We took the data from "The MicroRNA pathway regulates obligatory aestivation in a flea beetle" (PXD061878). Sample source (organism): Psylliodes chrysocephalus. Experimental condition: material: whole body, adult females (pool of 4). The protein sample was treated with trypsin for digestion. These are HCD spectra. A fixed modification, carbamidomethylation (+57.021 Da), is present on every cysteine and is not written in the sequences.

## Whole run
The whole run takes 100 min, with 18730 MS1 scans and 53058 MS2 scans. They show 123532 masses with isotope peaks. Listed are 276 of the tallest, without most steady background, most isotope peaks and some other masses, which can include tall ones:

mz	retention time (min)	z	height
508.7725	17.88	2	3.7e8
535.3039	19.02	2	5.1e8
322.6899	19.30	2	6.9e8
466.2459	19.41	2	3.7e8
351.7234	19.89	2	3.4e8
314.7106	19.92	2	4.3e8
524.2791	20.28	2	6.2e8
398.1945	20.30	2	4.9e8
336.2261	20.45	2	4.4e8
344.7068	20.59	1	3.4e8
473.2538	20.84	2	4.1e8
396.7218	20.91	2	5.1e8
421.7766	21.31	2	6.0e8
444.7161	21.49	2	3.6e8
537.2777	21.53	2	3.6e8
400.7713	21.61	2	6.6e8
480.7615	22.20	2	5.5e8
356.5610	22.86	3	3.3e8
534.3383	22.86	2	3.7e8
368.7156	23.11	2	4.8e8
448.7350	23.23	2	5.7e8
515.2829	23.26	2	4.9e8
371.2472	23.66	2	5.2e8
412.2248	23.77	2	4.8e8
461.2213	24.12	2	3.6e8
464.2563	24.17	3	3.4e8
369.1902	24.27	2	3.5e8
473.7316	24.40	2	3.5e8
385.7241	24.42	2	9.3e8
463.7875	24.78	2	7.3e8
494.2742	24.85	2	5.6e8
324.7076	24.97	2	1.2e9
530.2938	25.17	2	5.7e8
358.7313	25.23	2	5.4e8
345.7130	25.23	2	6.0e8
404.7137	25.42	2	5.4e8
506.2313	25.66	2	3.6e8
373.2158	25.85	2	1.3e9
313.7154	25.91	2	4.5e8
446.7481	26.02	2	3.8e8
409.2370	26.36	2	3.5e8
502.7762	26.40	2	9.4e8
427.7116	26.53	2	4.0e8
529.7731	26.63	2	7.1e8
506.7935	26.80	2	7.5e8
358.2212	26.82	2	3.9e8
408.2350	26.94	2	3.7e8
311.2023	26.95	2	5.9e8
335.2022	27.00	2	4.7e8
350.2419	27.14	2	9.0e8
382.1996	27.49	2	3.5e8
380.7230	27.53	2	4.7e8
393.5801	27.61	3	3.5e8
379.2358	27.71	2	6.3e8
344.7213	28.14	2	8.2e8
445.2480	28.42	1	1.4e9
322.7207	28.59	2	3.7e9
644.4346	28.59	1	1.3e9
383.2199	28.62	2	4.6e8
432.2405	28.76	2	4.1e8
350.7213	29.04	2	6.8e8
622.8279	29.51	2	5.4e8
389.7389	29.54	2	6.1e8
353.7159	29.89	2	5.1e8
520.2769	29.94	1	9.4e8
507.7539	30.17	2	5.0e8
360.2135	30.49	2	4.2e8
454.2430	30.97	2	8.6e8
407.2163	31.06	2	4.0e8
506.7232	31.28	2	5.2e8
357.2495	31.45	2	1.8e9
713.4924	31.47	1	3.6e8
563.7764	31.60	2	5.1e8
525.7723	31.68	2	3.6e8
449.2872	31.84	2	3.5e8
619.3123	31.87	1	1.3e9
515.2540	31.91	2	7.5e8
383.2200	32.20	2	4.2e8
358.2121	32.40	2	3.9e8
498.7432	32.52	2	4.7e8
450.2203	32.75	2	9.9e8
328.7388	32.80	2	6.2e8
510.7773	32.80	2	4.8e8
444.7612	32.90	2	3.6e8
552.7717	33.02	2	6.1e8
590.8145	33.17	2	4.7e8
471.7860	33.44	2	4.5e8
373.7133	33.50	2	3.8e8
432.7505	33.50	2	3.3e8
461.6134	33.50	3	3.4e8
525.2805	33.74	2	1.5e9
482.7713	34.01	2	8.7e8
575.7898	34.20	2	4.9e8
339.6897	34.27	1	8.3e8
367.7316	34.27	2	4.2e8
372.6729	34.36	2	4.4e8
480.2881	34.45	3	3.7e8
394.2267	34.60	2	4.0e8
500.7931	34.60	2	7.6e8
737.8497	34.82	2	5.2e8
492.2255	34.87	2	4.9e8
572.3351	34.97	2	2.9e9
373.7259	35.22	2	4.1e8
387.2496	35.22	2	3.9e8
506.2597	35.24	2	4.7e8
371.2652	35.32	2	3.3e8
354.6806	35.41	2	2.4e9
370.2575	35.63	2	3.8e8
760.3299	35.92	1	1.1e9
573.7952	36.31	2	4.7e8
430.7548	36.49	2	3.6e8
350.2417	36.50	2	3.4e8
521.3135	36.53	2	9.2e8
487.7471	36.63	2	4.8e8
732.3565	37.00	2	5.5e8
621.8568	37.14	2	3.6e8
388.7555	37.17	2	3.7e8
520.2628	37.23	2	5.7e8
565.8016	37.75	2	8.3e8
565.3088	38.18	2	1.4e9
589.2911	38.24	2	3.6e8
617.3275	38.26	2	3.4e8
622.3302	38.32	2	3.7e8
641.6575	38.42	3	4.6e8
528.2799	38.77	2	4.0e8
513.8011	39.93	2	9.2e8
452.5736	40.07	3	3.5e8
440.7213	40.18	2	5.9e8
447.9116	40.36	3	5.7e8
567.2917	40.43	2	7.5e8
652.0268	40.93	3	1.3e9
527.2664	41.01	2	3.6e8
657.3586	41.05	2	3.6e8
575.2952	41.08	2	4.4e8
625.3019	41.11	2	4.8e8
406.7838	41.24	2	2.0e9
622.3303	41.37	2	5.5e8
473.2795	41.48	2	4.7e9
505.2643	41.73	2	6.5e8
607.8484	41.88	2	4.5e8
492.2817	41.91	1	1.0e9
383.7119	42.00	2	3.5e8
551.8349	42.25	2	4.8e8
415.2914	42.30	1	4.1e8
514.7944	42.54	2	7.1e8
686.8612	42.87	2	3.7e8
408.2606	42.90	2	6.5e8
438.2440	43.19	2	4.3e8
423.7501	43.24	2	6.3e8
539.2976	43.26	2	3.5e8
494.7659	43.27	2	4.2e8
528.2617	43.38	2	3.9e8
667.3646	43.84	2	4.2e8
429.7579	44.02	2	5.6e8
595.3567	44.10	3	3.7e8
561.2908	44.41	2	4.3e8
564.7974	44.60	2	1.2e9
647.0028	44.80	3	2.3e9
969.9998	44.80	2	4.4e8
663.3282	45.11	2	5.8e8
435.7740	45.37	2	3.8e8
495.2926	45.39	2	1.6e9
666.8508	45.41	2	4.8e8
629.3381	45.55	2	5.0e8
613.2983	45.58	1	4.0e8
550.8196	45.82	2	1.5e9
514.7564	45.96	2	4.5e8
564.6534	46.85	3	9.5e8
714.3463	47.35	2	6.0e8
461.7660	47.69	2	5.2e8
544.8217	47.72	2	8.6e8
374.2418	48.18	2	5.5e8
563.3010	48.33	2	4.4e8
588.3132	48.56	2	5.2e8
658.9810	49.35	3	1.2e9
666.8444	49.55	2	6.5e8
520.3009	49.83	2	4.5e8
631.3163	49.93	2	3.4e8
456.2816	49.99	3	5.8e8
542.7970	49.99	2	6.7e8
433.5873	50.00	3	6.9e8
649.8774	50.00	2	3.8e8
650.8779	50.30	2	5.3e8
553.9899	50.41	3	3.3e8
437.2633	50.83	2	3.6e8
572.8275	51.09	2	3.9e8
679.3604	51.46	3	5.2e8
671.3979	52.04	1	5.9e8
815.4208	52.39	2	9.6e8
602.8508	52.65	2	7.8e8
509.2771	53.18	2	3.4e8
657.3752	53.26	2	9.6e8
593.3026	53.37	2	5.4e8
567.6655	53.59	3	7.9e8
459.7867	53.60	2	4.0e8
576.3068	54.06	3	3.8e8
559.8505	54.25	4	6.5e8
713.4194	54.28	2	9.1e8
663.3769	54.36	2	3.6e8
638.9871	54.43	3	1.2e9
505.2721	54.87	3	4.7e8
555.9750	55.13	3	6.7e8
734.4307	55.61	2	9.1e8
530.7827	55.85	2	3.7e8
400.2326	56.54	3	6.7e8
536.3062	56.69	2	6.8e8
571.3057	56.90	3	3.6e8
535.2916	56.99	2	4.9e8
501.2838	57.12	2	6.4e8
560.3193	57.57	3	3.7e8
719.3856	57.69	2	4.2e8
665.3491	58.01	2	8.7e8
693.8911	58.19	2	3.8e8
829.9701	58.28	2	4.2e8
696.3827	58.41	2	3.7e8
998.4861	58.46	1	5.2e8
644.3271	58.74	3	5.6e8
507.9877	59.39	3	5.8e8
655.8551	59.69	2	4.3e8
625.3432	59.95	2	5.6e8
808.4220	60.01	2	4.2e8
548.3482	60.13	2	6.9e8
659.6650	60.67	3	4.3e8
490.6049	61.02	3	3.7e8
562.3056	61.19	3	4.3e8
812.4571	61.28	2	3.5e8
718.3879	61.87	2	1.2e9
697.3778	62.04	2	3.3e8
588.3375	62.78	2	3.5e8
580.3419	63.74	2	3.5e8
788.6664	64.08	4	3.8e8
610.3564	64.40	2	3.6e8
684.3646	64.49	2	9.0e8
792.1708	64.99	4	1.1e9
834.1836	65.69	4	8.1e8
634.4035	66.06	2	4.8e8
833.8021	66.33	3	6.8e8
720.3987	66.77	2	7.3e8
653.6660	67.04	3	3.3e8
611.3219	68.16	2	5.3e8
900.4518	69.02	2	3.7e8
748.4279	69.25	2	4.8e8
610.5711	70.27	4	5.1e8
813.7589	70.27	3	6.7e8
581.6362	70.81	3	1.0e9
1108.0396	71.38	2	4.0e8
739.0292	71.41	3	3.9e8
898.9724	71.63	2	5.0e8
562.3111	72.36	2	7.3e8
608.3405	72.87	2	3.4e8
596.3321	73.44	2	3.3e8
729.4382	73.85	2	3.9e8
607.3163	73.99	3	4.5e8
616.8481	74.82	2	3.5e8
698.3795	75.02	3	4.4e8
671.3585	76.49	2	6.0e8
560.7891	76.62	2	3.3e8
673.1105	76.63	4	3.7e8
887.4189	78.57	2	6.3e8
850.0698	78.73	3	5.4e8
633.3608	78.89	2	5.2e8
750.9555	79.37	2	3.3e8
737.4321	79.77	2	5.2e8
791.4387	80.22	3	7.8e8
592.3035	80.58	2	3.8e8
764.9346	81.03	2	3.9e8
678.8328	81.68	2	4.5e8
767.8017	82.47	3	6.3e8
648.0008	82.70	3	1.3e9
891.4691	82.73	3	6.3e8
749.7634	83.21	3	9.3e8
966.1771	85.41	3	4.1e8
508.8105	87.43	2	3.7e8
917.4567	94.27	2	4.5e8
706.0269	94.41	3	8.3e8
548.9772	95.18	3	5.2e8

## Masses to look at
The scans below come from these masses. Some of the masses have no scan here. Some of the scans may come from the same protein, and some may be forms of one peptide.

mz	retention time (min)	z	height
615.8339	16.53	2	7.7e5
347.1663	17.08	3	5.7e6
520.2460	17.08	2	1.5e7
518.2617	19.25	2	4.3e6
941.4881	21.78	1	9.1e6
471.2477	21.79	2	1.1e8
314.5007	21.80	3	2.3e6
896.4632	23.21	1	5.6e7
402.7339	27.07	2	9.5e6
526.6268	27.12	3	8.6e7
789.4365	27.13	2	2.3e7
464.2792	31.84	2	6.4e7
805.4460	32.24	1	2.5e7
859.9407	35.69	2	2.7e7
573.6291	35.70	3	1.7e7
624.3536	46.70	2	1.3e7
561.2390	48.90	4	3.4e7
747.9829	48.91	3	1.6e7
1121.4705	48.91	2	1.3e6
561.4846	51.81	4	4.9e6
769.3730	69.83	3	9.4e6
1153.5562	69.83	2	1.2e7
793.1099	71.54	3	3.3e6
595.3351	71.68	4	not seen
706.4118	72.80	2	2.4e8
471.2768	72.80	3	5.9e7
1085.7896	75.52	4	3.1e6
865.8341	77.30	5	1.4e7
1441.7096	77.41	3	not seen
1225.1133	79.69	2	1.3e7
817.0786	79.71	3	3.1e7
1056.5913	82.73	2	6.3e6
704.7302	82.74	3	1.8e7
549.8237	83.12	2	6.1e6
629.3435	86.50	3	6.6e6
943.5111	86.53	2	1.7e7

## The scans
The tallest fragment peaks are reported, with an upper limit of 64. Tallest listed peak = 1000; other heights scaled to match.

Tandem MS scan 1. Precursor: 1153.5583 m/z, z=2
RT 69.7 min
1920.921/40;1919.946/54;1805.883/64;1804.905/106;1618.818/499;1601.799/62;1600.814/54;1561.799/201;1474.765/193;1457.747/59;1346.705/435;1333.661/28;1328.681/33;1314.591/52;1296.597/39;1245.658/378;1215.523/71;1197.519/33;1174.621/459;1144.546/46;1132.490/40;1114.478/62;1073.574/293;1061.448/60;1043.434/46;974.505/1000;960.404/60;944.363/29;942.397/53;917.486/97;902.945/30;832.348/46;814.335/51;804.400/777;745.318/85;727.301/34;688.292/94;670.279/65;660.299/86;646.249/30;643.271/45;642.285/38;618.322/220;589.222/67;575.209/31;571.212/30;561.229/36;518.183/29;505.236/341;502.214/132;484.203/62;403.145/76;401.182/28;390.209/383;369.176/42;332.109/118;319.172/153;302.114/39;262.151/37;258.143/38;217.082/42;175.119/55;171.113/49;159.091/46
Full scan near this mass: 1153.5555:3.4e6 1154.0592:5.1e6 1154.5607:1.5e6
Suggested sequence: VASEDWGSQTATVGIWIDAGSR - confident, 99%
Peak assignments:
y1	175.12
y2	262.15
y3	319.17
y4	390.21
y5	505.24
y6	618.32
y7	804.40
y8	917.49
y9	974.51
y10	1073.57
y11	1174.62
y12	1245.66
y13	1346.71
y14	1474.77
y15	1561.80
y16	1618.82
y17	1804.91
y17 2+	902.95
b2	171.11
b3	258.14
b5	502.21
b6	688.29
b7	745.32
b8	832.35
b9	960.40
b10	1061.45
b11	1132.49
y14-NH3	1457.75
y16-H2O	1600.81
y16-NH3	1601.80
b4-H2O	369.18
b5-H2O	484.20
b6-H2O	670.28
b7-H2O	727.30
b8-H2O	814.34
b9-H2O	942.40
b10-H2O	1043.43
b11-H2O	1114.48
b12-H2O	1215.52
b13-H2O	1314.59
a6	660.30
p-H2O 2+	1144.55
int SE	217.08
int DW	302.11
int SED	332.11
int ASED	403.15
W immonium	159.09

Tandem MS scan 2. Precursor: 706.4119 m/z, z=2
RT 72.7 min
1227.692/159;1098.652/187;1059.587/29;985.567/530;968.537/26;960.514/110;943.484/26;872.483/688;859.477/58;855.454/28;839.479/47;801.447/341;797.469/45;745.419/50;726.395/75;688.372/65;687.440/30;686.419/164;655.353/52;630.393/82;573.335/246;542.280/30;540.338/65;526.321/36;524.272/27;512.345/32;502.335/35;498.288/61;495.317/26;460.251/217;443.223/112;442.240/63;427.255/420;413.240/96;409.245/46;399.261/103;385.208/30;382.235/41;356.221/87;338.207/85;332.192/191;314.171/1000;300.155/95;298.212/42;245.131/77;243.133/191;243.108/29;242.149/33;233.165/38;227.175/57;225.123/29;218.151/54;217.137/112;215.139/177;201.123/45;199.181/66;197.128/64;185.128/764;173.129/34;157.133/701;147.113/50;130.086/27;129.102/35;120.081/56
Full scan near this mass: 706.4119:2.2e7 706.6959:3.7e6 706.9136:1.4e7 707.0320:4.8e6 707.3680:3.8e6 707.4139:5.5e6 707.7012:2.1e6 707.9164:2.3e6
Suggested sequence: AIEILADIIQNAK - confident, 99%
Peak assignments:
y1	147.11
y2	218.15
y3	332.19
y4	460.25
y5	573.34
y6	686.42
y7	801.45
y8	872.48
y9	985.57
y10	1098.65
y11	1227.69
b2	185.13
b3	314.17
b4	427.26
b5	540.34
b8	839.48
y1-H2O	129.10
y1-NH3	130.09
y2-NH3	201.12
y4-H2O	442.24
y4-NH3	443.22
y8-NH3	855.45
y9-NH3	968.54
b4-H2O	409.25
a2	157.13
a4	399.26
a5	512.35
int IL-CO	199.18
int IE-CO	215.14
int IE-H2O	225.12
int IL	227.18
int IQ	242.15
int QN	243.11
int IE	243.13
int ILA	298.21
int LAD	300.16
int ILAD	413.24
Probably mixed in: MLVDDIGDVTVTNDGATILR (3+), giving b2 245.13, y4 502.34, y6 630.39, y7 745.42, y9 960.51

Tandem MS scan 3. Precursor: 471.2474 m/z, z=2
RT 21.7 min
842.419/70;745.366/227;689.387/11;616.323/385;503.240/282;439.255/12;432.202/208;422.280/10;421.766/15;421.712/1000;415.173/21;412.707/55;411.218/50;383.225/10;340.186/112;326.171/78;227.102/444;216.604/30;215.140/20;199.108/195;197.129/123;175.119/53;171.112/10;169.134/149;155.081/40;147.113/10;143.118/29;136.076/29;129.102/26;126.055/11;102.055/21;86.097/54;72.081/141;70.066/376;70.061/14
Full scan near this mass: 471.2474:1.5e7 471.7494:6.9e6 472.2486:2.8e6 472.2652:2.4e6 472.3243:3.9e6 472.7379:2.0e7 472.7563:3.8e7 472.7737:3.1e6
Suggested sequence: VPEIAPCR - confident, 99%
Peak assignments:
y1	175.12
y3	432.20
y4	503.24
y5	616.32
y6	745.37
y7	842.42
y7 2+	421.71
b2	197.13
b3	326.17
b4	439.26
y3-NH3	415.17
y7-H2O 2+	412.71
a2	169.13
int PE-CO	199.11
int PE	227.10
int PEI	340.19
P immonium	70.07
V immonium	72.08
L/I immonium	86.10
E immonium	102.06

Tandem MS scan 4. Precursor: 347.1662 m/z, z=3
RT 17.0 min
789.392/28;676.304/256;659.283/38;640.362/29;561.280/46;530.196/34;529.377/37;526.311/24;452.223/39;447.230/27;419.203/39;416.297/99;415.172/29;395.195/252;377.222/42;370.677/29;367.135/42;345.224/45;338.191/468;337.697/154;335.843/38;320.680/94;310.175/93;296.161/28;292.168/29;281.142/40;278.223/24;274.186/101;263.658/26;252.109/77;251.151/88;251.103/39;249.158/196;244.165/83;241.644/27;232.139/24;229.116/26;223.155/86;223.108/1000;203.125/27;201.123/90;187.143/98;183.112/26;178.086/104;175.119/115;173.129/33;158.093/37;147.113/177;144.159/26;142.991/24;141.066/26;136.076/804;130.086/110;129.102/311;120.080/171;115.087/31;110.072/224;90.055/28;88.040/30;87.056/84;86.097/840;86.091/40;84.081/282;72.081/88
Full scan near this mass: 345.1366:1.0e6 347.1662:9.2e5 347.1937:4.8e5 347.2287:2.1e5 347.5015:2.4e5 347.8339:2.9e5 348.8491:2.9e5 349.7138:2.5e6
Suggested sequence: SYLDNHYK - confident, 99%
Peak assignments:
y1	147.11
y2	310.18
y3	447.23
y4	561.28
y4 2+	281.14
y5	676.30
y6	789.39
y6 2+	395.20
b2	251.10
y1-H2O	129.10
y1-NH3	130.09
y5-NH3	659.28
a2	223.11
int LD-CO	201.12
int LD	229.12
int NH	252.11
int DNH	367.14
int NHY	415.17
int DNHY	530.20
K-NH3 immonium	84.08
L/I immonium	86.10
N immonium	87.06
D immonium	88.04
H immonium	110.07
Y immonium	136.08

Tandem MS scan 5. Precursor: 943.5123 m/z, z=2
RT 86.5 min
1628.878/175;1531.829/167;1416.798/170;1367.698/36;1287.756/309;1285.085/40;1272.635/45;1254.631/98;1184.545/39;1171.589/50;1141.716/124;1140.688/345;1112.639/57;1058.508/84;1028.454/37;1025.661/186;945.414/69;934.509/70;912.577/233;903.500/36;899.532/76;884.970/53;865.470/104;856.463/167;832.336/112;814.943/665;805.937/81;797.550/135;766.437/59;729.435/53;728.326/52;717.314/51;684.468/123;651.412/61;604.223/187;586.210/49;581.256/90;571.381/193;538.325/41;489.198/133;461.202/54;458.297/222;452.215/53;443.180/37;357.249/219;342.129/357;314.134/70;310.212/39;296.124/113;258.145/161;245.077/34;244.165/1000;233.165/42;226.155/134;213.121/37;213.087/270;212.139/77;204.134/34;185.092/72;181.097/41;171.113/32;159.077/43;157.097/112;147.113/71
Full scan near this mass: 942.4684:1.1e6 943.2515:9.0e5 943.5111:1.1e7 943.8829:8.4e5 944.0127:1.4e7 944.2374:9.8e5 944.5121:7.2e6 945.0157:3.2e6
Suggested sequence: VGTPDEFDLDLLLTLPK - confident, 99%
Peak assignments:
y1	147.11
y2	244.17
y3	357.25
y4	458.30
y5	571.38
y6	684.47
y7	797.55
y8	912.58
y9	1025.66
y10	1140.69
y11	1287.76
y12	1416.80
y13	1531.83
y14	1628.88
y14 2+	814.94
y15 2+	865.47
b2	157.10
b3	258.15
y2-H2O	226.16
y14-H2O 2+	805.94
y15-H2O 2+	856.46
y16-H2O 2+	884.97
b5-H2O	452.22
b6-H2O	581.26
b7-H2O	728.33
b11-H2O	1184.55
p-H2O 2+	934.51
int GT	159.08
int PD-CO	185.09
int PD	213.09
int DE	245.08
int TPD-H2O	296.12
int TPD	314.13
int PDE	342.13
int TPDE	443.18
int PDEF	489.20
int PDEFD	604.22
int PDEFDL	717.31

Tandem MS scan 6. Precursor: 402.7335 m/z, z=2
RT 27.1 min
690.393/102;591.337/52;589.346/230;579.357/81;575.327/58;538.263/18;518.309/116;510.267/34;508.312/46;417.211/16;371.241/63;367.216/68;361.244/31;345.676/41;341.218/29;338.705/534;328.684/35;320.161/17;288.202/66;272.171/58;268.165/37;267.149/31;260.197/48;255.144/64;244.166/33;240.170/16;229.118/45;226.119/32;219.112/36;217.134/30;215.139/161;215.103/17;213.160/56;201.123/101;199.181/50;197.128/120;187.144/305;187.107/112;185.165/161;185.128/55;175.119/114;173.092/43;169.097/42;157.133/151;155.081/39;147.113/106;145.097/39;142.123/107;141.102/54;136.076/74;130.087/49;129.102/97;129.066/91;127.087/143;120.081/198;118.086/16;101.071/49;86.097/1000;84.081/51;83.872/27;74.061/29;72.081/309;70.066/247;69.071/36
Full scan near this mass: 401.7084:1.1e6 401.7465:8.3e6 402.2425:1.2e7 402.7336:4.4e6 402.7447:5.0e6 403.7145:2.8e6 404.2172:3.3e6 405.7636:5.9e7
Suggested sequence: AGPAFTLK - confident, 99%
Peak assignments:
y1	147.11
y2	260.20
y3	361.24
y4	508.31
y5	579.36
y6 2+	338.71
y7 2+	367.22
b2	129.07
b3	226.12
y1-H2O	129.10
y1-NH3	130.09
a2	101.07
int GP-CO	127.09
int PA-CO	141.10
int GP	155.08
int PA	169.10
int TL-CO	187.14
int TL-H2O	197.13
int TL	215.14
int AF	219.11
int AFT	320.16
int PAFT	417.21
P immonium	70.07
T immonium	74.06
K-NH3 immonium	84.08
L/I immonium	86.10
F immonium	120.08

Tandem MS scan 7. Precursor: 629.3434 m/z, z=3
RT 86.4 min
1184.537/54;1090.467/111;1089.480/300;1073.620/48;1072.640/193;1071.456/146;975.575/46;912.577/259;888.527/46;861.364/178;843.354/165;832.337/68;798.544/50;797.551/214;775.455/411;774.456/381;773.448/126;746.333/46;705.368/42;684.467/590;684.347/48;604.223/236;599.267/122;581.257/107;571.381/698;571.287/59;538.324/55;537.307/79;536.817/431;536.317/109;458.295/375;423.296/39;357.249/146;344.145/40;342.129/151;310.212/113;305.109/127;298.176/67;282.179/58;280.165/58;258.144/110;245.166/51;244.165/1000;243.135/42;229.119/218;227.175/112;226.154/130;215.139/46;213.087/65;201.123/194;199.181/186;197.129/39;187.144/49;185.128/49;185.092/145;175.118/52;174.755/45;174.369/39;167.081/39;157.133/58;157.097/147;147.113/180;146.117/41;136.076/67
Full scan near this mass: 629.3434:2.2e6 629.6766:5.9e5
The same neutral mass as scan 5, in a different charge state and at about the same time. Shared peaks include scan 5's y1, y2, y3, y4, y5, y6, y7 and y8.
Suggested sequence: VGTPDEFDLDLLLTLPK - confident, 99%
Peak assignments:
y1	147.11
y2	244.17
y3	357.25
y4	458.30
y5	571.38
y6	684.47
y7	797.55
y8	912.58
b2	157.10
b3	258.14
b6	599.27
b7	746.33
b8	861.36
b10	1089.48
y2-H2O	226.15
b6-H2O	581.26
b8-H2O	843.35
b10-H2O	1071.46
b11-H2O	1184.54
int PD-CO	185.09
int LT-CO	187.14
int LT-H2O	197.13
int LL-CO	199.18
int DL-CO	201.12
int PD	213.09
int LT	215.14
int LL	227.18
int DL	229.12
int PDE	342.13
int DLD	344.15
int PDEFD	604.22

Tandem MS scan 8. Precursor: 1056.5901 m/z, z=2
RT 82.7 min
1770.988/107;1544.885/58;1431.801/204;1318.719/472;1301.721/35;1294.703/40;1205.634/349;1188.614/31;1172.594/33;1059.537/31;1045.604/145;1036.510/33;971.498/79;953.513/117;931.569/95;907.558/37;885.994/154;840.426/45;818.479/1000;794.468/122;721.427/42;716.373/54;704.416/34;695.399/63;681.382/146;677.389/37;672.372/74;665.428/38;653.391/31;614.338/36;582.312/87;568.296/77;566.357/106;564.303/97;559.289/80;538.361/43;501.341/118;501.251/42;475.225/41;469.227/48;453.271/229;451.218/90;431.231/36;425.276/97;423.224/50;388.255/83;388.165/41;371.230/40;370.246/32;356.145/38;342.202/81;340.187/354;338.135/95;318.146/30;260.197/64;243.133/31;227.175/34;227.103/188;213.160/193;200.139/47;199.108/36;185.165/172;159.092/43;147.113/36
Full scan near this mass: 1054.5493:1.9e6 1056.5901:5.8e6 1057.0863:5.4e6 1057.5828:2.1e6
Suggested sequence: LVEPELILCNIPGYLQLK - confident, 99%
Peak assignments:
y1	147.11
y2	260.20
y3	388.26
y4	501.34
y6	721.43
y7	818.48
y8	931.57
y9	1045.60
y10	1205.63
y11	1318.72
y12	1431.80
y13	1544.89
y15	1770.99
y15 2+	885.99
b2	213.16
b3	342.20
b5	568.30
b6	681.38
b7	794.47
b8	907.56
b11	1294.70
y3-H2O	370.25
y3-NH3	371.23
y10-NH3	1188.61
a2	185.17
a6	653.39
int EP-CO	199.11
int EP	227.10
int LI	227.18
int EL	243.13
int PGY	318.15
int EPE-H2O	338.14
int PEL	340.19
int EPE	356.15
int LCN	388.17
int IPGY	431.23
int PELI	453.27
int EPEL	469.23
int ILCN	501.25
int PGYLQ	559.29
int PELIL	566.36
int PGYLQL	672.37

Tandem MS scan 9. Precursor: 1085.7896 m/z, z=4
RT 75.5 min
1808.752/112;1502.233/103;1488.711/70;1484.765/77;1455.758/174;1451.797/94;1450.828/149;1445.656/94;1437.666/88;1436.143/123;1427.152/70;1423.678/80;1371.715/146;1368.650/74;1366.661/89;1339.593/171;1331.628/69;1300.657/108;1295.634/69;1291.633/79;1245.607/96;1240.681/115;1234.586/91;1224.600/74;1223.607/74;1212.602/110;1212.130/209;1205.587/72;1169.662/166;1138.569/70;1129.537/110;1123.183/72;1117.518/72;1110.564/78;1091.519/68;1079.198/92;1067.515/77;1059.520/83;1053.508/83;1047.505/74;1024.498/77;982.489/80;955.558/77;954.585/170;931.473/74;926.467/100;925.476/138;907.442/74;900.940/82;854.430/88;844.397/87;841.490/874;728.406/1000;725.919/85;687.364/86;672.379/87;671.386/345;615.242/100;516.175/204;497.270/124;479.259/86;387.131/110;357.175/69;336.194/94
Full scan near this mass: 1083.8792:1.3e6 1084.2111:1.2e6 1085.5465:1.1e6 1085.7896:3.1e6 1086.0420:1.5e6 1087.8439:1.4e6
Suggested sequence: EM[+15.9949]QEVESNLQEVVFDHLHSTAYQGTPLANTILGPTANIR at M+1 - possible, 55%
Peak assignments:
y6	671.39
y6 2+	336.19
y7	728.41
y8	841.49
y9	954.59
y11	1169.66
y12	1240.68
y14	1450.83
y14 2+	725.92
b33 3+	1223.61
b3-H2O	387.13
b4-H2O	516.18
b5-H2O	615.24
b25-H2O 2+	1436.14
int QEV	357.18
int PLANT	497.27

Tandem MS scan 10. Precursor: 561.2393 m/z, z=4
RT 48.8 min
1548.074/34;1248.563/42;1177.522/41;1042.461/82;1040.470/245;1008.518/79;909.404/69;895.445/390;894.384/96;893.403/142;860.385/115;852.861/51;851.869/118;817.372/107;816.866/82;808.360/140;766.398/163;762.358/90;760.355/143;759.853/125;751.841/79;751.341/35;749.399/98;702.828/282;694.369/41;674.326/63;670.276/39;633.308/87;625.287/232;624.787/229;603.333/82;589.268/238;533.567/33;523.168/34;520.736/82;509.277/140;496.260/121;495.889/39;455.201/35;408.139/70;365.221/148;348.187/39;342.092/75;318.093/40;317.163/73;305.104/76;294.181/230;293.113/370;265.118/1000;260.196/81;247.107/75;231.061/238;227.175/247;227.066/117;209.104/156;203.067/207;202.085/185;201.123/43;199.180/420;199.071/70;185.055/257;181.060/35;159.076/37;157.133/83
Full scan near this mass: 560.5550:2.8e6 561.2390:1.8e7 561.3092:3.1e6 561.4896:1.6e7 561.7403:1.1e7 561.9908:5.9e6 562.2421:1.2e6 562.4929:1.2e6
Suggested sequence: YEDDSNNGVAHFMEHMAFK - confident, 99%
Peak assignments:
y2	294.18
y3	365.22
y4	496.26
y5	633.31
y5 2+	317.16
y6	762.36
y7	893.40
y8	1040.47
y8 2+	520.74
y9	1177.52
y9 2+	589.27
y10	1248.56
y10 2+	624.79
y11 2+	674.33
y12 2+	702.83
y13 2+	759.85
y14 2+	816.87
y15 2+	860.39
b2	293.11
b3	408.14
b4	523.17
y3-NH3	348.19
y13-NH3 2+	751.34
y14-NH3 2+	808.36
y15-NH3 2+	851.87
y16-NH3 2+	909.40
a2	265.12
int DS-H2O	185.06
int DS	203.07
int AH	209.10
int DD	231.06
int DDS	318.09
y10 2+ isotope	625.29
y13 2+ isotope	760.36
y14 2+ isotope	817.37

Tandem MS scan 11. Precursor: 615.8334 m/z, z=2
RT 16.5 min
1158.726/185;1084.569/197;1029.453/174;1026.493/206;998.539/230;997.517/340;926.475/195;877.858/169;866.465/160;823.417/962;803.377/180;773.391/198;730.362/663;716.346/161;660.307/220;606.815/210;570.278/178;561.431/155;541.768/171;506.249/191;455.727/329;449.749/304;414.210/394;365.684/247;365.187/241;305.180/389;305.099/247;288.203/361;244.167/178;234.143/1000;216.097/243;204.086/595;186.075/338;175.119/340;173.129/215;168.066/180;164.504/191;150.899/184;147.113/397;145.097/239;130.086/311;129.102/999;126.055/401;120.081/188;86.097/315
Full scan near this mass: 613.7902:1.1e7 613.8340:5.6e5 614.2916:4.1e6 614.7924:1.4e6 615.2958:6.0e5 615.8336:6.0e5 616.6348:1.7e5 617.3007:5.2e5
Suggested sequence: SQFRPNPVASK - probable, 90%
Peak assignments:
y1	147.11
y2	234.14
y3	305.18
b2	216.10
b6	730.36
b6 2+	365.68
b7 2+	414.21
b8	926.48
b9	997.52
y1-H2O	129.10
y1-NH3	130.09
y9-NH3	998.54
F immonium	120.08

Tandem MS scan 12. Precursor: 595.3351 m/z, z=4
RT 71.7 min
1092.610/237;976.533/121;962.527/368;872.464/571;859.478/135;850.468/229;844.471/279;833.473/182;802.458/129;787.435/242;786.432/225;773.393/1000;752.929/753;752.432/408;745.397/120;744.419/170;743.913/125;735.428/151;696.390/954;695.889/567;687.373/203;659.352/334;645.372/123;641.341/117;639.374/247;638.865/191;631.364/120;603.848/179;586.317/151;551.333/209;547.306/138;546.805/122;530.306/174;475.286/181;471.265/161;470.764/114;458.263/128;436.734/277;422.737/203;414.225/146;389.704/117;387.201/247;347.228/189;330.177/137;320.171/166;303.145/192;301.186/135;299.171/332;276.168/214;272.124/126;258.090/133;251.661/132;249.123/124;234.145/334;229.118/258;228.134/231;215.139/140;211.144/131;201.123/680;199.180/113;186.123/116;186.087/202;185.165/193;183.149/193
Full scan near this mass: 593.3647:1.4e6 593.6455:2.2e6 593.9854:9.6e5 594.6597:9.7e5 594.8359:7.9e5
Suggested sequence: YRPLENVLNAINKDFIQLSK at M+3 - probable, 95%
Peak assignments:
y2	234.15
y3	347.23
y4	475.29
y7	850.47
y9	1092.61
y9 2+	546.81
y11 2+	638.87
y12 2+	695.89
y13 2+	752.43
b2	320.17
b4	530.31
b5	659.35
b5 2+	330.18
b6	773.39
b6 2+	387.20
b7	872.46
b7 2+	436.73
y4-NH3	458.26
y12-NH3 2+	687.37
y13-NH3 2+	743.91
b2-NH3	303.15
b5-H2O	641.34
a6	745.40
a7	844.47
int PL-CO	183.15
int NA	186.09
int LS	201.12
int PL	211.14
int LN	228.13
int LNA	299.17
y9 2+ isotope	547.31
y12 2+ isotope	696.39
y13-NH3 2+ isotope	744.42
y13 2+ isotope	752.93

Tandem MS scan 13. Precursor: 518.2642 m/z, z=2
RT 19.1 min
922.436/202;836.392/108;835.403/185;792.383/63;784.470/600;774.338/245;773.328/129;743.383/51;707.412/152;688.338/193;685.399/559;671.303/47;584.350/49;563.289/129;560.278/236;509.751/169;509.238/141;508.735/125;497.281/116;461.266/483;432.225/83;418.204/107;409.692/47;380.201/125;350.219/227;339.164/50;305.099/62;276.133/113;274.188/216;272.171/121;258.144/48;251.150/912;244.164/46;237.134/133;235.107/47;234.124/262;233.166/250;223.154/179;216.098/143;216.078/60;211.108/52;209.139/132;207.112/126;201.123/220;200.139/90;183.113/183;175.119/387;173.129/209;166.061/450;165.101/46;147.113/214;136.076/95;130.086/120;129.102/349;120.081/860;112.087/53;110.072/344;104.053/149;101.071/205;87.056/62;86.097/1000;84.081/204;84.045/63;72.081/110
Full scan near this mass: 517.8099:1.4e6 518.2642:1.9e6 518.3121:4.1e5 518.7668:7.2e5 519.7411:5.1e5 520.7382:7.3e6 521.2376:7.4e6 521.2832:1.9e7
Suggested sequence: LSFQQQER - confident, 99%
Peak assignments:
y1	175.12
y3	432.23
y4	560.28
y5	688.34
y6	835.40
y6 2+	418.20
y7	922.44
b2	201.12
y5-NH3	671.30
y6-NH3 2+	409.69
b2-H2O	183.11
a2	173.13
p-NH3 2+	509.75
E-H2O immonium	84.05
L/I immonium	86.10
Q immonium	101.07
R-NH3 immonium	112.09
F immonium	120.08

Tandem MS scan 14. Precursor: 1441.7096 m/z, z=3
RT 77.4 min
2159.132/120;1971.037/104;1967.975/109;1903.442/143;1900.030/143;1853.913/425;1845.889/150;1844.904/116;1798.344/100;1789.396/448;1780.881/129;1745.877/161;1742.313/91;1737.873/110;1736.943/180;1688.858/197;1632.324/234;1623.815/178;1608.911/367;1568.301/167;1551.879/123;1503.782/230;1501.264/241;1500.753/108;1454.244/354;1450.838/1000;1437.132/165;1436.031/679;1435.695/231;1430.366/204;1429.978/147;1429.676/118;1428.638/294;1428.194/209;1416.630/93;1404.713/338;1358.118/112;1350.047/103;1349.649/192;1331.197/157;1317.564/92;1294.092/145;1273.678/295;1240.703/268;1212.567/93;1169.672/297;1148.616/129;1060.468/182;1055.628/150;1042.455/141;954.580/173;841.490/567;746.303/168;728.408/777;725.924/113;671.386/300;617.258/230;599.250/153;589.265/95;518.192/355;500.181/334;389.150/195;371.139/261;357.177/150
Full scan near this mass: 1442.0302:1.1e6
Suggested sequence: EMQEVESNLQEVVFDHLHSTAYQGTPLANTILGPTANIR - probable, 90%
Peak assignments:
y6	671.39
y7	728.41
y8	841.49
y9	954.58
y10	1055.63
y11	1169.67
y12	1240.70
y14	1450.84
y14 2+	725.92
y15	1551.88
y16	1608.91
y17	1736.94
y18	1900.03
y19	1971.04
y21	2159.13
y22 2+	1148.62
y24 2+	1273.68
y25 2+	1331.20
y26 2+	1404.71
y27 2+	1454.24
y28 2+	1503.78
y29 2+	1568.30
y30 2+	1632.32
y31 2+	1688.86
y32 2+	1745.88
y33 2+	1789.40
y34 2+	1853.91
y35 2+	1903.44
y36 2+	1967.98
b3	389.15
b4	518.19
b5	617.26
b6	746.30
b9	1060.47
b11	1317.56
b12	1416.63
b21 2+	1212.57
b22 2+	1294.09
b23 2+	1358.12
b25 2+	1437.13
b32 2+	1798.34
y30-NH3 2+	1623.82
y33-NH3 2+	1780.88
y34-H2O 2+	1844.90
b3-H2O	371.14
b4-H2O	500.18
b5-H2O	599.25
b9-H2O	1042.46
b25-NH3 2+	1428.64
a5	589.27
p-H2O 3+	1435.70
p-NH3 3+	1436.03
int QEV	357.18

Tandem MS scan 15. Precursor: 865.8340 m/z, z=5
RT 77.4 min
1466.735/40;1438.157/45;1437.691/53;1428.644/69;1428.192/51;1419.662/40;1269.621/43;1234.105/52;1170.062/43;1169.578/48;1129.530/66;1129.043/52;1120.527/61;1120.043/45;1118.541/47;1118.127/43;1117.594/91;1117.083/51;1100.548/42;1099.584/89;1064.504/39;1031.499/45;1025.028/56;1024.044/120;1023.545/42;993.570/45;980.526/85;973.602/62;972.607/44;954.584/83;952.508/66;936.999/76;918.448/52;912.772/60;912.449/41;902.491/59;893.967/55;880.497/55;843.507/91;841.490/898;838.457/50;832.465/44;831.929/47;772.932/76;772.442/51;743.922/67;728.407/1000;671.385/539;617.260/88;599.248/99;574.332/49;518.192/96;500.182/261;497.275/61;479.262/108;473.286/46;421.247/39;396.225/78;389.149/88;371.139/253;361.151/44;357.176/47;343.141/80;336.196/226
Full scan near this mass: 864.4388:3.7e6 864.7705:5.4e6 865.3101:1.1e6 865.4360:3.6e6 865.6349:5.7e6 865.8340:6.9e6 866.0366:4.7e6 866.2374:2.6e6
Suggested sequence: EMQEVESNLQEVVFDHLHSTAYQGTPLANTILGPTANIR at M+2 - possible, 50%
Peak assignments:
y4	473.29
y5	574.33
y6	671.39
y6 2+	336.20
y7	728.41
y8	841.49
y8 2+	421.25
b3	389.15
b4	518.19
b5	617.26
b3-H2O	371.14
b4-H2O	500.18
b5-H2O	599.25
b25-NH3 2+	1428.64
a3	361.15
int QEV	357.18
int PLAN	396.23
int PLANT	497.28

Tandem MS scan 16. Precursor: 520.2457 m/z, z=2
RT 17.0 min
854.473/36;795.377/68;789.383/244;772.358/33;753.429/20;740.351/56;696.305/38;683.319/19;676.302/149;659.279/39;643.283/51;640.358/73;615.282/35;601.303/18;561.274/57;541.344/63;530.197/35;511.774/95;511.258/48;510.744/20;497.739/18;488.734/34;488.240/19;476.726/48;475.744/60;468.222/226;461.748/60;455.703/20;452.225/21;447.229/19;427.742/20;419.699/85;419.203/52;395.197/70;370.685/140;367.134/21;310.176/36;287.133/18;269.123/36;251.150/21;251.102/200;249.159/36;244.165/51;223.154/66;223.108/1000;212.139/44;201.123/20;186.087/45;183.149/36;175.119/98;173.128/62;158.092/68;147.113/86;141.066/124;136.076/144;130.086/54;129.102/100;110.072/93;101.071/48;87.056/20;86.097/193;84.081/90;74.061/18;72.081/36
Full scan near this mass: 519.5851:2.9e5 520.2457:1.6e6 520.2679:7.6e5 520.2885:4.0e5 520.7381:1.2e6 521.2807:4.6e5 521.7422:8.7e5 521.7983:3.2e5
Same neutral mass as scan 4, at another charge and at about the same time. Shared peaks include that scan's b2, y1, y2, y3, y4, y5, y6 and y6 2+.
Suggested sequence: SYLDNHYK - confident, 99%
Peak assignments:
y1	147.11
y2	310.18
y3	447.23
y4	561.27
y5	676.30
y6	789.38
y6 2+	395.20
y7 2+	476.73
b2	251.10
y1-H2O	129.10
y1-NH3	130.09
y5-NH3	659.28
y6-NH3	772.36
y7-NH3 2+	468.22
a2	223.11
int DNH	367.13
int DNHY	530.20
K-NH3 immonium	84.08
L/I immonium	86.10
N immonium	87.06
H immonium	110.07
Y immonium	136.08

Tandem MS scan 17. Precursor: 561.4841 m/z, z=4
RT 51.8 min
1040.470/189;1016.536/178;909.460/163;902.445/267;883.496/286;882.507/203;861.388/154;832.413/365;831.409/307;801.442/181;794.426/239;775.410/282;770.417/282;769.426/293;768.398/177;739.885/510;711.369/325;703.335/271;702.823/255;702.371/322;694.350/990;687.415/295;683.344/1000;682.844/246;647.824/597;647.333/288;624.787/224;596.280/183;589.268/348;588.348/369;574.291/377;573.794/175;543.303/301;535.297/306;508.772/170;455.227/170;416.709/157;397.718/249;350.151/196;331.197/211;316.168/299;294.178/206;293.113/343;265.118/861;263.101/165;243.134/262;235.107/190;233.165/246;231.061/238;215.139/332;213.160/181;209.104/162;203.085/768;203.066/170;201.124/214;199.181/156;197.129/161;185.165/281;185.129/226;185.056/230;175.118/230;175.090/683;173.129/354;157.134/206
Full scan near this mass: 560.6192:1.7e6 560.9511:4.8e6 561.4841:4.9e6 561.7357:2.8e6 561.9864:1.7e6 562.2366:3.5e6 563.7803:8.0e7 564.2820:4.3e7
Relative to scan 10, the neutral mass is about 0.98 Da heavier. The peaks in common include scan 10's b2, y2, y8, y9 2+ and y10 2+.
Suggested sequence: YEDDSNN[+0.9840]GVAHFMEHMAFK - likely, 65%; else YEDDSN[+0.9840]NGVAHFMEHMAFK - unlikely, 15%
The fragments leave the site open.
Peak assignments for the leading candidate:
y2	294.18
y8	1040.47
y9 2+	589.27
y10 2+	624.79
b2	293.11
a2	265.12

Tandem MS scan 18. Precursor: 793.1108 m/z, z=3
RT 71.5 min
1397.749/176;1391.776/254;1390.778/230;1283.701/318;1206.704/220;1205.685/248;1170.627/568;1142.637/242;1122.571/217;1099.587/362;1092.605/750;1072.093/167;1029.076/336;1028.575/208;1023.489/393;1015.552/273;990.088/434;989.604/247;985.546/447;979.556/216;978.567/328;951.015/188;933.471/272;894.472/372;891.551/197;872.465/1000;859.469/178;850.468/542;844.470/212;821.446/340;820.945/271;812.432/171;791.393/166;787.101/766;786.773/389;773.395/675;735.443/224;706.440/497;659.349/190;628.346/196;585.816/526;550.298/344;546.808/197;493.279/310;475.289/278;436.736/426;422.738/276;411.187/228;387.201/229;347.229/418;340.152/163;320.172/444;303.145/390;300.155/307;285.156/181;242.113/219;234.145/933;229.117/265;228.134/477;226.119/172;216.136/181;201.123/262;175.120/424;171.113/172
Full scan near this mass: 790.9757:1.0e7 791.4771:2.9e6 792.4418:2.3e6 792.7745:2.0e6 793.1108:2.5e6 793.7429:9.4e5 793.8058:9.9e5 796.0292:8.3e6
Suggested sequence: YRPLENVLNAINKDFIQLSK at M+2 - confident, 99%
Peak assignments:
y2	234.15
y3	347.23
y4	475.29
y6	735.44
y7	850.47
y8	978.57
y9	1092.61
y9 2+	546.81
y10	1205.69
y12	1390.78
y18 2+	1028.58
b2	320.17
b5	659.35
b6	773.40
b6 2+	387.20
b7	872.47
b7 2+	436.74
b8	985.55
b8 2+	493.28
b9	1099.59
b9 2+	550.30
b10	1170.63
b10 2+	585.82
b11	1283.70
b12	1397.75
b14 2+	820.95
b15 2+	894.47
b16 2+	951.02
y2-H2O	216.14
b2-NH3	303.15
b14-NH3 2+	812.43
a7	844.47
a10	1142.64
p-NH3 3+	786.77
int LS	201.12
int LN	228.13
p-NH3 3+ isotope	787.10
b14 2+ isotope	821.45
y18 2+ isotope	1029.08
y12 isotope	1391.78

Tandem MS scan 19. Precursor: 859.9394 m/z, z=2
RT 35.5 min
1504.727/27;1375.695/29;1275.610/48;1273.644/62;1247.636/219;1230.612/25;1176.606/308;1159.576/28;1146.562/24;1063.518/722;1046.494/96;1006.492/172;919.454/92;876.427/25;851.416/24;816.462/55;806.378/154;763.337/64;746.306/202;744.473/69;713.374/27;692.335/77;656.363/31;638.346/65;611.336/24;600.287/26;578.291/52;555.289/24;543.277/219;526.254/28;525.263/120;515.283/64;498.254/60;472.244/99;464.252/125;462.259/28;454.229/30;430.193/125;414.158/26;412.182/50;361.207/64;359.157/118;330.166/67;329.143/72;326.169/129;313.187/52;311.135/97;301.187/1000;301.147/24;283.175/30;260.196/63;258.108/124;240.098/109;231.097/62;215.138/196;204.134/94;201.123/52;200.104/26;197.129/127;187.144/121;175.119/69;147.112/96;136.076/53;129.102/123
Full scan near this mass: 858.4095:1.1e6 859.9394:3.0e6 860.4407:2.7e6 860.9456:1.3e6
Suggested sequence: LTEQALGSLNNNYPGK - confident, 99%
Peak assignments:
y1	147.11
y2	204.13
y3	301.19
y4	464.25
y5	578.29
y6	692.34
y7	806.38
y8	919.45
y9	1006.49
y10	1063.52
y11	1176.61
y12	1247.64
y13	1375.70
y14	1504.73
b2	215.14
b4	472.24
b5	543.28
b6	656.36
b7	713.37
y1-H2O	129.10
y3-H2O	283.18
y10-NH3	1046.49
y11-NH3	1159.58
y12-NH3	1230.61
b2-H2O	197.13
b3-H2O	326.17
b4-H2O	454.23
b5-H2O	525.26
b5-NH3	526.25
b6-H2O	638.35
a2	187.14
a5	515.28
p-NH3 2+	851.42
int QA	200.10
int SL	201.12
int TE	231.10
int EQ-H2O	240.10
int EQ	258.11
int EQA-H2O	311.14
int QAL	313.19
int EQA	329.14
int TEQ	359.16
int TEQA	430.19
Y immonium	136.08

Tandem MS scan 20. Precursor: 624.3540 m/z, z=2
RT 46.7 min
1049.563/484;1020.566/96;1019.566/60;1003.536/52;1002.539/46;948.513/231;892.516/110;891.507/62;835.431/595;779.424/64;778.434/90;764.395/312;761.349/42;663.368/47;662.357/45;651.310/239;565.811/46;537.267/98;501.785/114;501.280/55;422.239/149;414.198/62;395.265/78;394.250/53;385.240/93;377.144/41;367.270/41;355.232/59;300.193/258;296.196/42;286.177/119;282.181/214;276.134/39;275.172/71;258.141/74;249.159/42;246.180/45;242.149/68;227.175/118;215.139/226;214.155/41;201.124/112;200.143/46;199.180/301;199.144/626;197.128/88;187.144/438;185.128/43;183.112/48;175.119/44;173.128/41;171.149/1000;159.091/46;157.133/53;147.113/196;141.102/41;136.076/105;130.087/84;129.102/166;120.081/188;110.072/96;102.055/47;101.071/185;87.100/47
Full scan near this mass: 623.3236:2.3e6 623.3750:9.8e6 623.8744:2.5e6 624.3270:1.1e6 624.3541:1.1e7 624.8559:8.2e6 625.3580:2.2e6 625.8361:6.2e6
Suggested sequence: VVTLALNDFQK - confident, 99%
Peak assignments:
y1	147.11
y2	275.17
y3	422.24
y4	537.27
y5	651.31
y6	764.40
y7	835.43
y8	948.51
y9	1049.56
b2	199.14
b3	300.19
y1-H2O	129.10
y1-NH3	130.09
y10-H2O 2+	565.81
b3-H2O	282.18
b4-H2O	395.27
a2	171.15
int LA-CO	157.13
int VT-CO	173.13
int VT-H2O	183.11
int LA	185.13
int TL-CO	187.14
int TL-H2O	197.13
int VT	201.12
int TL	215.14
int FQ	276.13
int TLA	286.18
int NDF	377.14
int ALND	414.20
Q immonium	101.07
F immonium	120.08

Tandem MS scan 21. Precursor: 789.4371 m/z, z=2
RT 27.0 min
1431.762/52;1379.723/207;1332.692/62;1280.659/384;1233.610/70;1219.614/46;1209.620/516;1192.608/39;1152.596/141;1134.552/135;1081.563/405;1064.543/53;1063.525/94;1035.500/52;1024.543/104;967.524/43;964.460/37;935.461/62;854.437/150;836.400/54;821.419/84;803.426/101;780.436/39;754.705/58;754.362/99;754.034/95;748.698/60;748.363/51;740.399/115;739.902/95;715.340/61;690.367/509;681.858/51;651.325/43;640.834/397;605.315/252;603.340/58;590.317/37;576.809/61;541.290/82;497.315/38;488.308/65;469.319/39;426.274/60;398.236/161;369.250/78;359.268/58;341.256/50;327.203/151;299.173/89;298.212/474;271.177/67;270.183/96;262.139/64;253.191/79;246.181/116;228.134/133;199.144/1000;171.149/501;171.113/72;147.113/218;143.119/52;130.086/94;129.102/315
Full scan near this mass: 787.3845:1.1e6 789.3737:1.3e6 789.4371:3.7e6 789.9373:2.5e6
Suggested sequence: VVVAGAGGINHDELVK - confident, 99%
Peak assignments:
y1	147.11
y2	246.18
y3	359.27
y4	488.31
y5	603.34
y6	740.40
y7	854.44
y8	967.52
y9	1024.54
y10	1081.56
y10 2+	541.29
y11	1152.60
y11 2+	576.81
y12	1209.62
y12 2+	605.32
y13	1280.66
y13 2+	640.83
y14	1379.72
y14 2+	690.37
y15 2+	739.90
b2	199.14
b3	298.21
b4	369.25
b5	426.27
b13	1219.61
b14	1332.69
b15	1431.76
y1-H2O	129.10
y1-NH3	130.09
y3-H2O	341.26
y10-NH3	1064.54
y12-NH3	1192.61
y14-NH3 2+	681.86
a2	171.15
p-H2O 2+	780.44
int VA-CO	143.12
int VA	171.11
int IN	228.13
int VVA	270.18
int VAGA	299.17
int VVAG	327.20

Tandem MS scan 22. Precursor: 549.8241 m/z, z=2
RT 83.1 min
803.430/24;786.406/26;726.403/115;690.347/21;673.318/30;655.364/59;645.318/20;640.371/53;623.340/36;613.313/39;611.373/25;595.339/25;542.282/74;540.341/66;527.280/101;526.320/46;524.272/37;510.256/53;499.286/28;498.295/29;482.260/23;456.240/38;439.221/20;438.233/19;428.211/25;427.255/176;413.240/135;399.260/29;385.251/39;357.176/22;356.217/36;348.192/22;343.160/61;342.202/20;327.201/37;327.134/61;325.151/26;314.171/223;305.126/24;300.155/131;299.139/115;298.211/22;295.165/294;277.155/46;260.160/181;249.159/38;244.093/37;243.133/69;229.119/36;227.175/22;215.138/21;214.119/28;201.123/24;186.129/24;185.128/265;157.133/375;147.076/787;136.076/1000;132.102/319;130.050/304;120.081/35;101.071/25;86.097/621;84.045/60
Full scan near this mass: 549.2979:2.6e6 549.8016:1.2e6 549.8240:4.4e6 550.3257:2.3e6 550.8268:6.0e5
Against scan 2, this peptide measures about 313.18 Da lighter. Shared peaks include scan 2's b2, b3, b4 and b5. Shifted by that mass: scan 2's y4 to 147.08 (y1 here), y5 to 260.16 (y2 here).
Suggested sequence: AIEILADIIQ - confident, 99%
Peak assignments:
y1	147.08
y2	260.16
b2	185.13
b3	314.17
b4	427.26
b5	540.34
b6	611.37
b7	726.40
y1-NH3	130.05
y2-NH3	243.13
y3-NH3	356.22
y5-NH3	542.28
y6-NH3	655.36
a2	157.13
a4	399.26
int DI-CO	201.12
int IL	227.18
int DI	229.12
int ILA	298.21
int LAD	300.16
int DII	342.20
int ILAD	413.24
E-H2O immonium	84.05
L/I immonium	86.10
Q immonium	101.07

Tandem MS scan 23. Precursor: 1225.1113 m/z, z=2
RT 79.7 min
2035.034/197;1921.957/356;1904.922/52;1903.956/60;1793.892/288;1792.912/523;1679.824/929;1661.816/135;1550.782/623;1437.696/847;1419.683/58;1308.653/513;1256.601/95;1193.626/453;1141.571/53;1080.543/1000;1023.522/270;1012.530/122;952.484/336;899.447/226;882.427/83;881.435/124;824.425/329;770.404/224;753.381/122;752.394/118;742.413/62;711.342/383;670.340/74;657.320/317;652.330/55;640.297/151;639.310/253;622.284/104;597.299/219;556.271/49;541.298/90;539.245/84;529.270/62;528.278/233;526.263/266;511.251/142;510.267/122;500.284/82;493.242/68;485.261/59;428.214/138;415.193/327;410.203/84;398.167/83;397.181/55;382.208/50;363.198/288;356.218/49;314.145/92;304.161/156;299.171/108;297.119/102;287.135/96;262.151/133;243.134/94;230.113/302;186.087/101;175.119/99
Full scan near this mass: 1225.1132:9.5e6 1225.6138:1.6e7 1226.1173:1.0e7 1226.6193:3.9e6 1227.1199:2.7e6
Suggested sequence: TQGQLEIEIEDLGAQLNAYTSR - confident, 99%
Peak assignments:
y1	175.12
y2	262.15
y3	363.20
y4	526.26
y5	597.30
y6	711.34
y7	824.43
y8	952.48
y9	1023.52
y10	1080.54
y11	1193.63
y12	1308.65
y13	1437.70
y14	1550.78
y15	1679.82
y16	1792.91
y17	1921.96
y18	2035.03
b2	230.11
b3	287.14
b4	415.19
b5	528.28
b6	657.32
b7	770.40
b8	899.45
b9	1012.53
b10	1141.57
b11	1256.60
y13-H2O	1419.68
y15-H2O	1661.82
y17-NH3	1904.92
b4-H2O	397.18
b4-NH3	398.17
b5-H2O	510.27
b5-NH3	511.25
b6-H2O	639.31
b6-NH3	640.30
b7-H2O	752.39
b7-NH3	753.38
b8-H2O	881.44
b8-NH3	882.43
a5	500.28
a7	742.41
int QG	186.09
int LE	243.13
int GQL	299.17
int QGQ	314.15
int LEI	356.22
int GQLE	428.21
int LEIE	485.26

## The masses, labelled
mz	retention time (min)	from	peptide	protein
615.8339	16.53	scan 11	SQFRPNPVASK	Cyclic GMP-AMP synthase-like (A0A9P0CUJ5)
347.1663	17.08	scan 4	SYLDNHYK	Mitochondrial-processing peptidase subunit beta (A0A9P0CSJ0)
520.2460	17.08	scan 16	SYLDNHYK	Mitochondrial-processing peptidase subunit beta (A0A9P0CSJ0)
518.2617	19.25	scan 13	LSFQQQER	Cyclic GMP-AMP synthase-like (A0A9P0CUJ5)
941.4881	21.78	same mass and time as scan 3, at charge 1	VPEIAPCR	Mitochondrial-processing peptidase subunit beta (A0A9P0CSJ0)
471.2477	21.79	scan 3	VPEIAPCR	Mitochondrial-processing peptidase subunit beta (A0A9P0CSJ0)
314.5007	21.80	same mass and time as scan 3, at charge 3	VPEIAPCR	Mitochondrial-processing peptidase subunit beta (A0A9P0CSJ0)
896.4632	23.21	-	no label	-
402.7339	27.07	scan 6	AGPAFTLK	Cyclic GMP-AMP synthase-like (A0A9P0CUJ5)
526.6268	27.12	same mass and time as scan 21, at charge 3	VVVAGAGGINHDELVK	Mitochondrial-processing peptidase subunit beta (A0A9P0CSJ0)
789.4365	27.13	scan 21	VVVAGAGGINHDELVK	Mitochondrial-processing peptidase subunit beta (A0A9P0CSJ0)
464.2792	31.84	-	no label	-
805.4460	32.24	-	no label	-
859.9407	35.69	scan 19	LTEQALGSLNNNYPGK	Mitochondrial-processing peptidase subunit beta (A0A9P0CSJ0)
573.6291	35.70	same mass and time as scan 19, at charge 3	LTEQALGSLNNNYPGK	Mitochondrial-processing peptidase subunit beta (A0A9P0CSJ0)
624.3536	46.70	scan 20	VVTLALNDFQK	Cyclic GMP-AMP synthase-like (A0A9P0CUJ5)
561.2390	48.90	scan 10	YEDDSNNGVAHFMEHMAFK	Mitochondrial-processing peptidase subunit beta (A0A9P0CSJ0)
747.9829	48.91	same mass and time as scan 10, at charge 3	YEDDSNNGVAHFMEHMAFK	Mitochondrial-processing peptidase subunit beta (A0A9P0CSJ0)
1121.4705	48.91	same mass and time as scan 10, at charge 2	YEDDSNNGVAHFMEHMAFK	Mitochondrial-processing peptidase subunit beta (A0A9P0CSJ0)
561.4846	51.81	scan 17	YEDDSNN[+0.9840]GVAHFMEHMAFK (uncertain)	Mitochondrial-processing peptidase subunit beta (A0A9P0CSJ0), if the peptide is right
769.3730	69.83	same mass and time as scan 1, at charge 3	VASEDWGSQTATVGIWIDAGSR	Mitochondrial-processing peptidase subunit beta (A0A9P0CSJ0)
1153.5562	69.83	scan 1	VASEDWGSQTATVGIWIDAGSR	Mitochondrial-processing peptidase subunit beta (A0A9P0CSJ0)
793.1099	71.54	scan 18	YRPLENVLNAINKDFIQLSK at M+2	Cyclic GMP-AMP synthase-like (A0A9P0CUJ5)
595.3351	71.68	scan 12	YRPLENVLNAINKDFIQLSK at M+3	Cyclic GMP-AMP synthase-like (A0A9P0CUJ5)
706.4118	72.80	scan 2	AIEILADIIQNAK	Mitochondrial-processing peptidase subunit beta (A0A9P0CSJ0)
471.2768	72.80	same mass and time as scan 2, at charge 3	AIEILADIIQNAK	Mitochondrial-processing peptidase subunit beta (A0A9P0CSJ0)
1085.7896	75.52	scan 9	EM[+15.9949]QEVESNLQEVVFDHLHSTAYQGTPLANTILGPTANIR at M+1 (uncertain)	Mitochondrial-processing peptidase subunit beta (A0A9P0CSJ0), if the peptide is right
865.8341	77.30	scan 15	EMQEVESNLQEVVFDHLHSTAYQGTPLANTILGPTANIR at M+2 (uncertain)	Mitochondrial-processing peptidase subunit beta (A0A9P0CSJ0), if the peptide is right
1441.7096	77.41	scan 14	EMQEVESNLQEVVFDHLHSTAYQGTPLANTILGPTANIR	Mitochondrial-processing peptidase subunit beta (A0A9P0CSJ0)
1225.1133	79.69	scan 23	TQGQLEIEIEDLGAQLNAYTSR	Mitochondrial-processing peptidase subunit beta (A0A9P0CSJ0)
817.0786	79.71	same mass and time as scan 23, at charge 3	TQGQLEIEIEDLGAQLNAYTSR	Mitochondrial-processing peptidase subunit beta (A0A9P0CSJ0)
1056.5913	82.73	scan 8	LVEPELILCNIPGYLQLK	Cyclic GMP-AMP synthase-like (A0A9P0CUJ5)
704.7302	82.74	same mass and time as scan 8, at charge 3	LVEPELILCNIPGYLQLK	Cyclic GMP-AMP synthase-like (A0A9P0CUJ5)
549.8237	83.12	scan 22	AIEILADIIQ	Mitochondrial-processing peptidase subunit beta (A0A9P0CSJ0)
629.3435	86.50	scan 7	VGTPDEFDLDLLLTLPK	Cyclic GMP-AMP synthase-like (A0A9P0CUJ5)
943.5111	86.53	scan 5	VGTPDEFDLDLLLTLPK	Cyclic GMP-AMP synthase-like (A0A9P0CUJ5)

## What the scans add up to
- Scans 1, 2, 3, 4, 10, 14, 16, 19, 21, 22 and 23: 10 peptides of Mitochondrial-processing peptidase subunit beta (PSYICH_LOCUS8300, A0A9P0CSJ0). These scans cover residues 58-98, 104-125, 142-154, 170-208, 217-224 and 228-267 of its 430 residues. Scans 9, 15 and 17 may belong here too.
- Scans 5, 6, 7, 8, 11, 12, 13, 18 and 20: 7 peptides of Cyclic GMP-AMP synthase-like (PSYICH_LOCUS8690, A0A9P0CUJ5). These scans cover residues 12-31, 78-112, 156-166, 187-194, 224-234 and 290-297 of its 479 residues.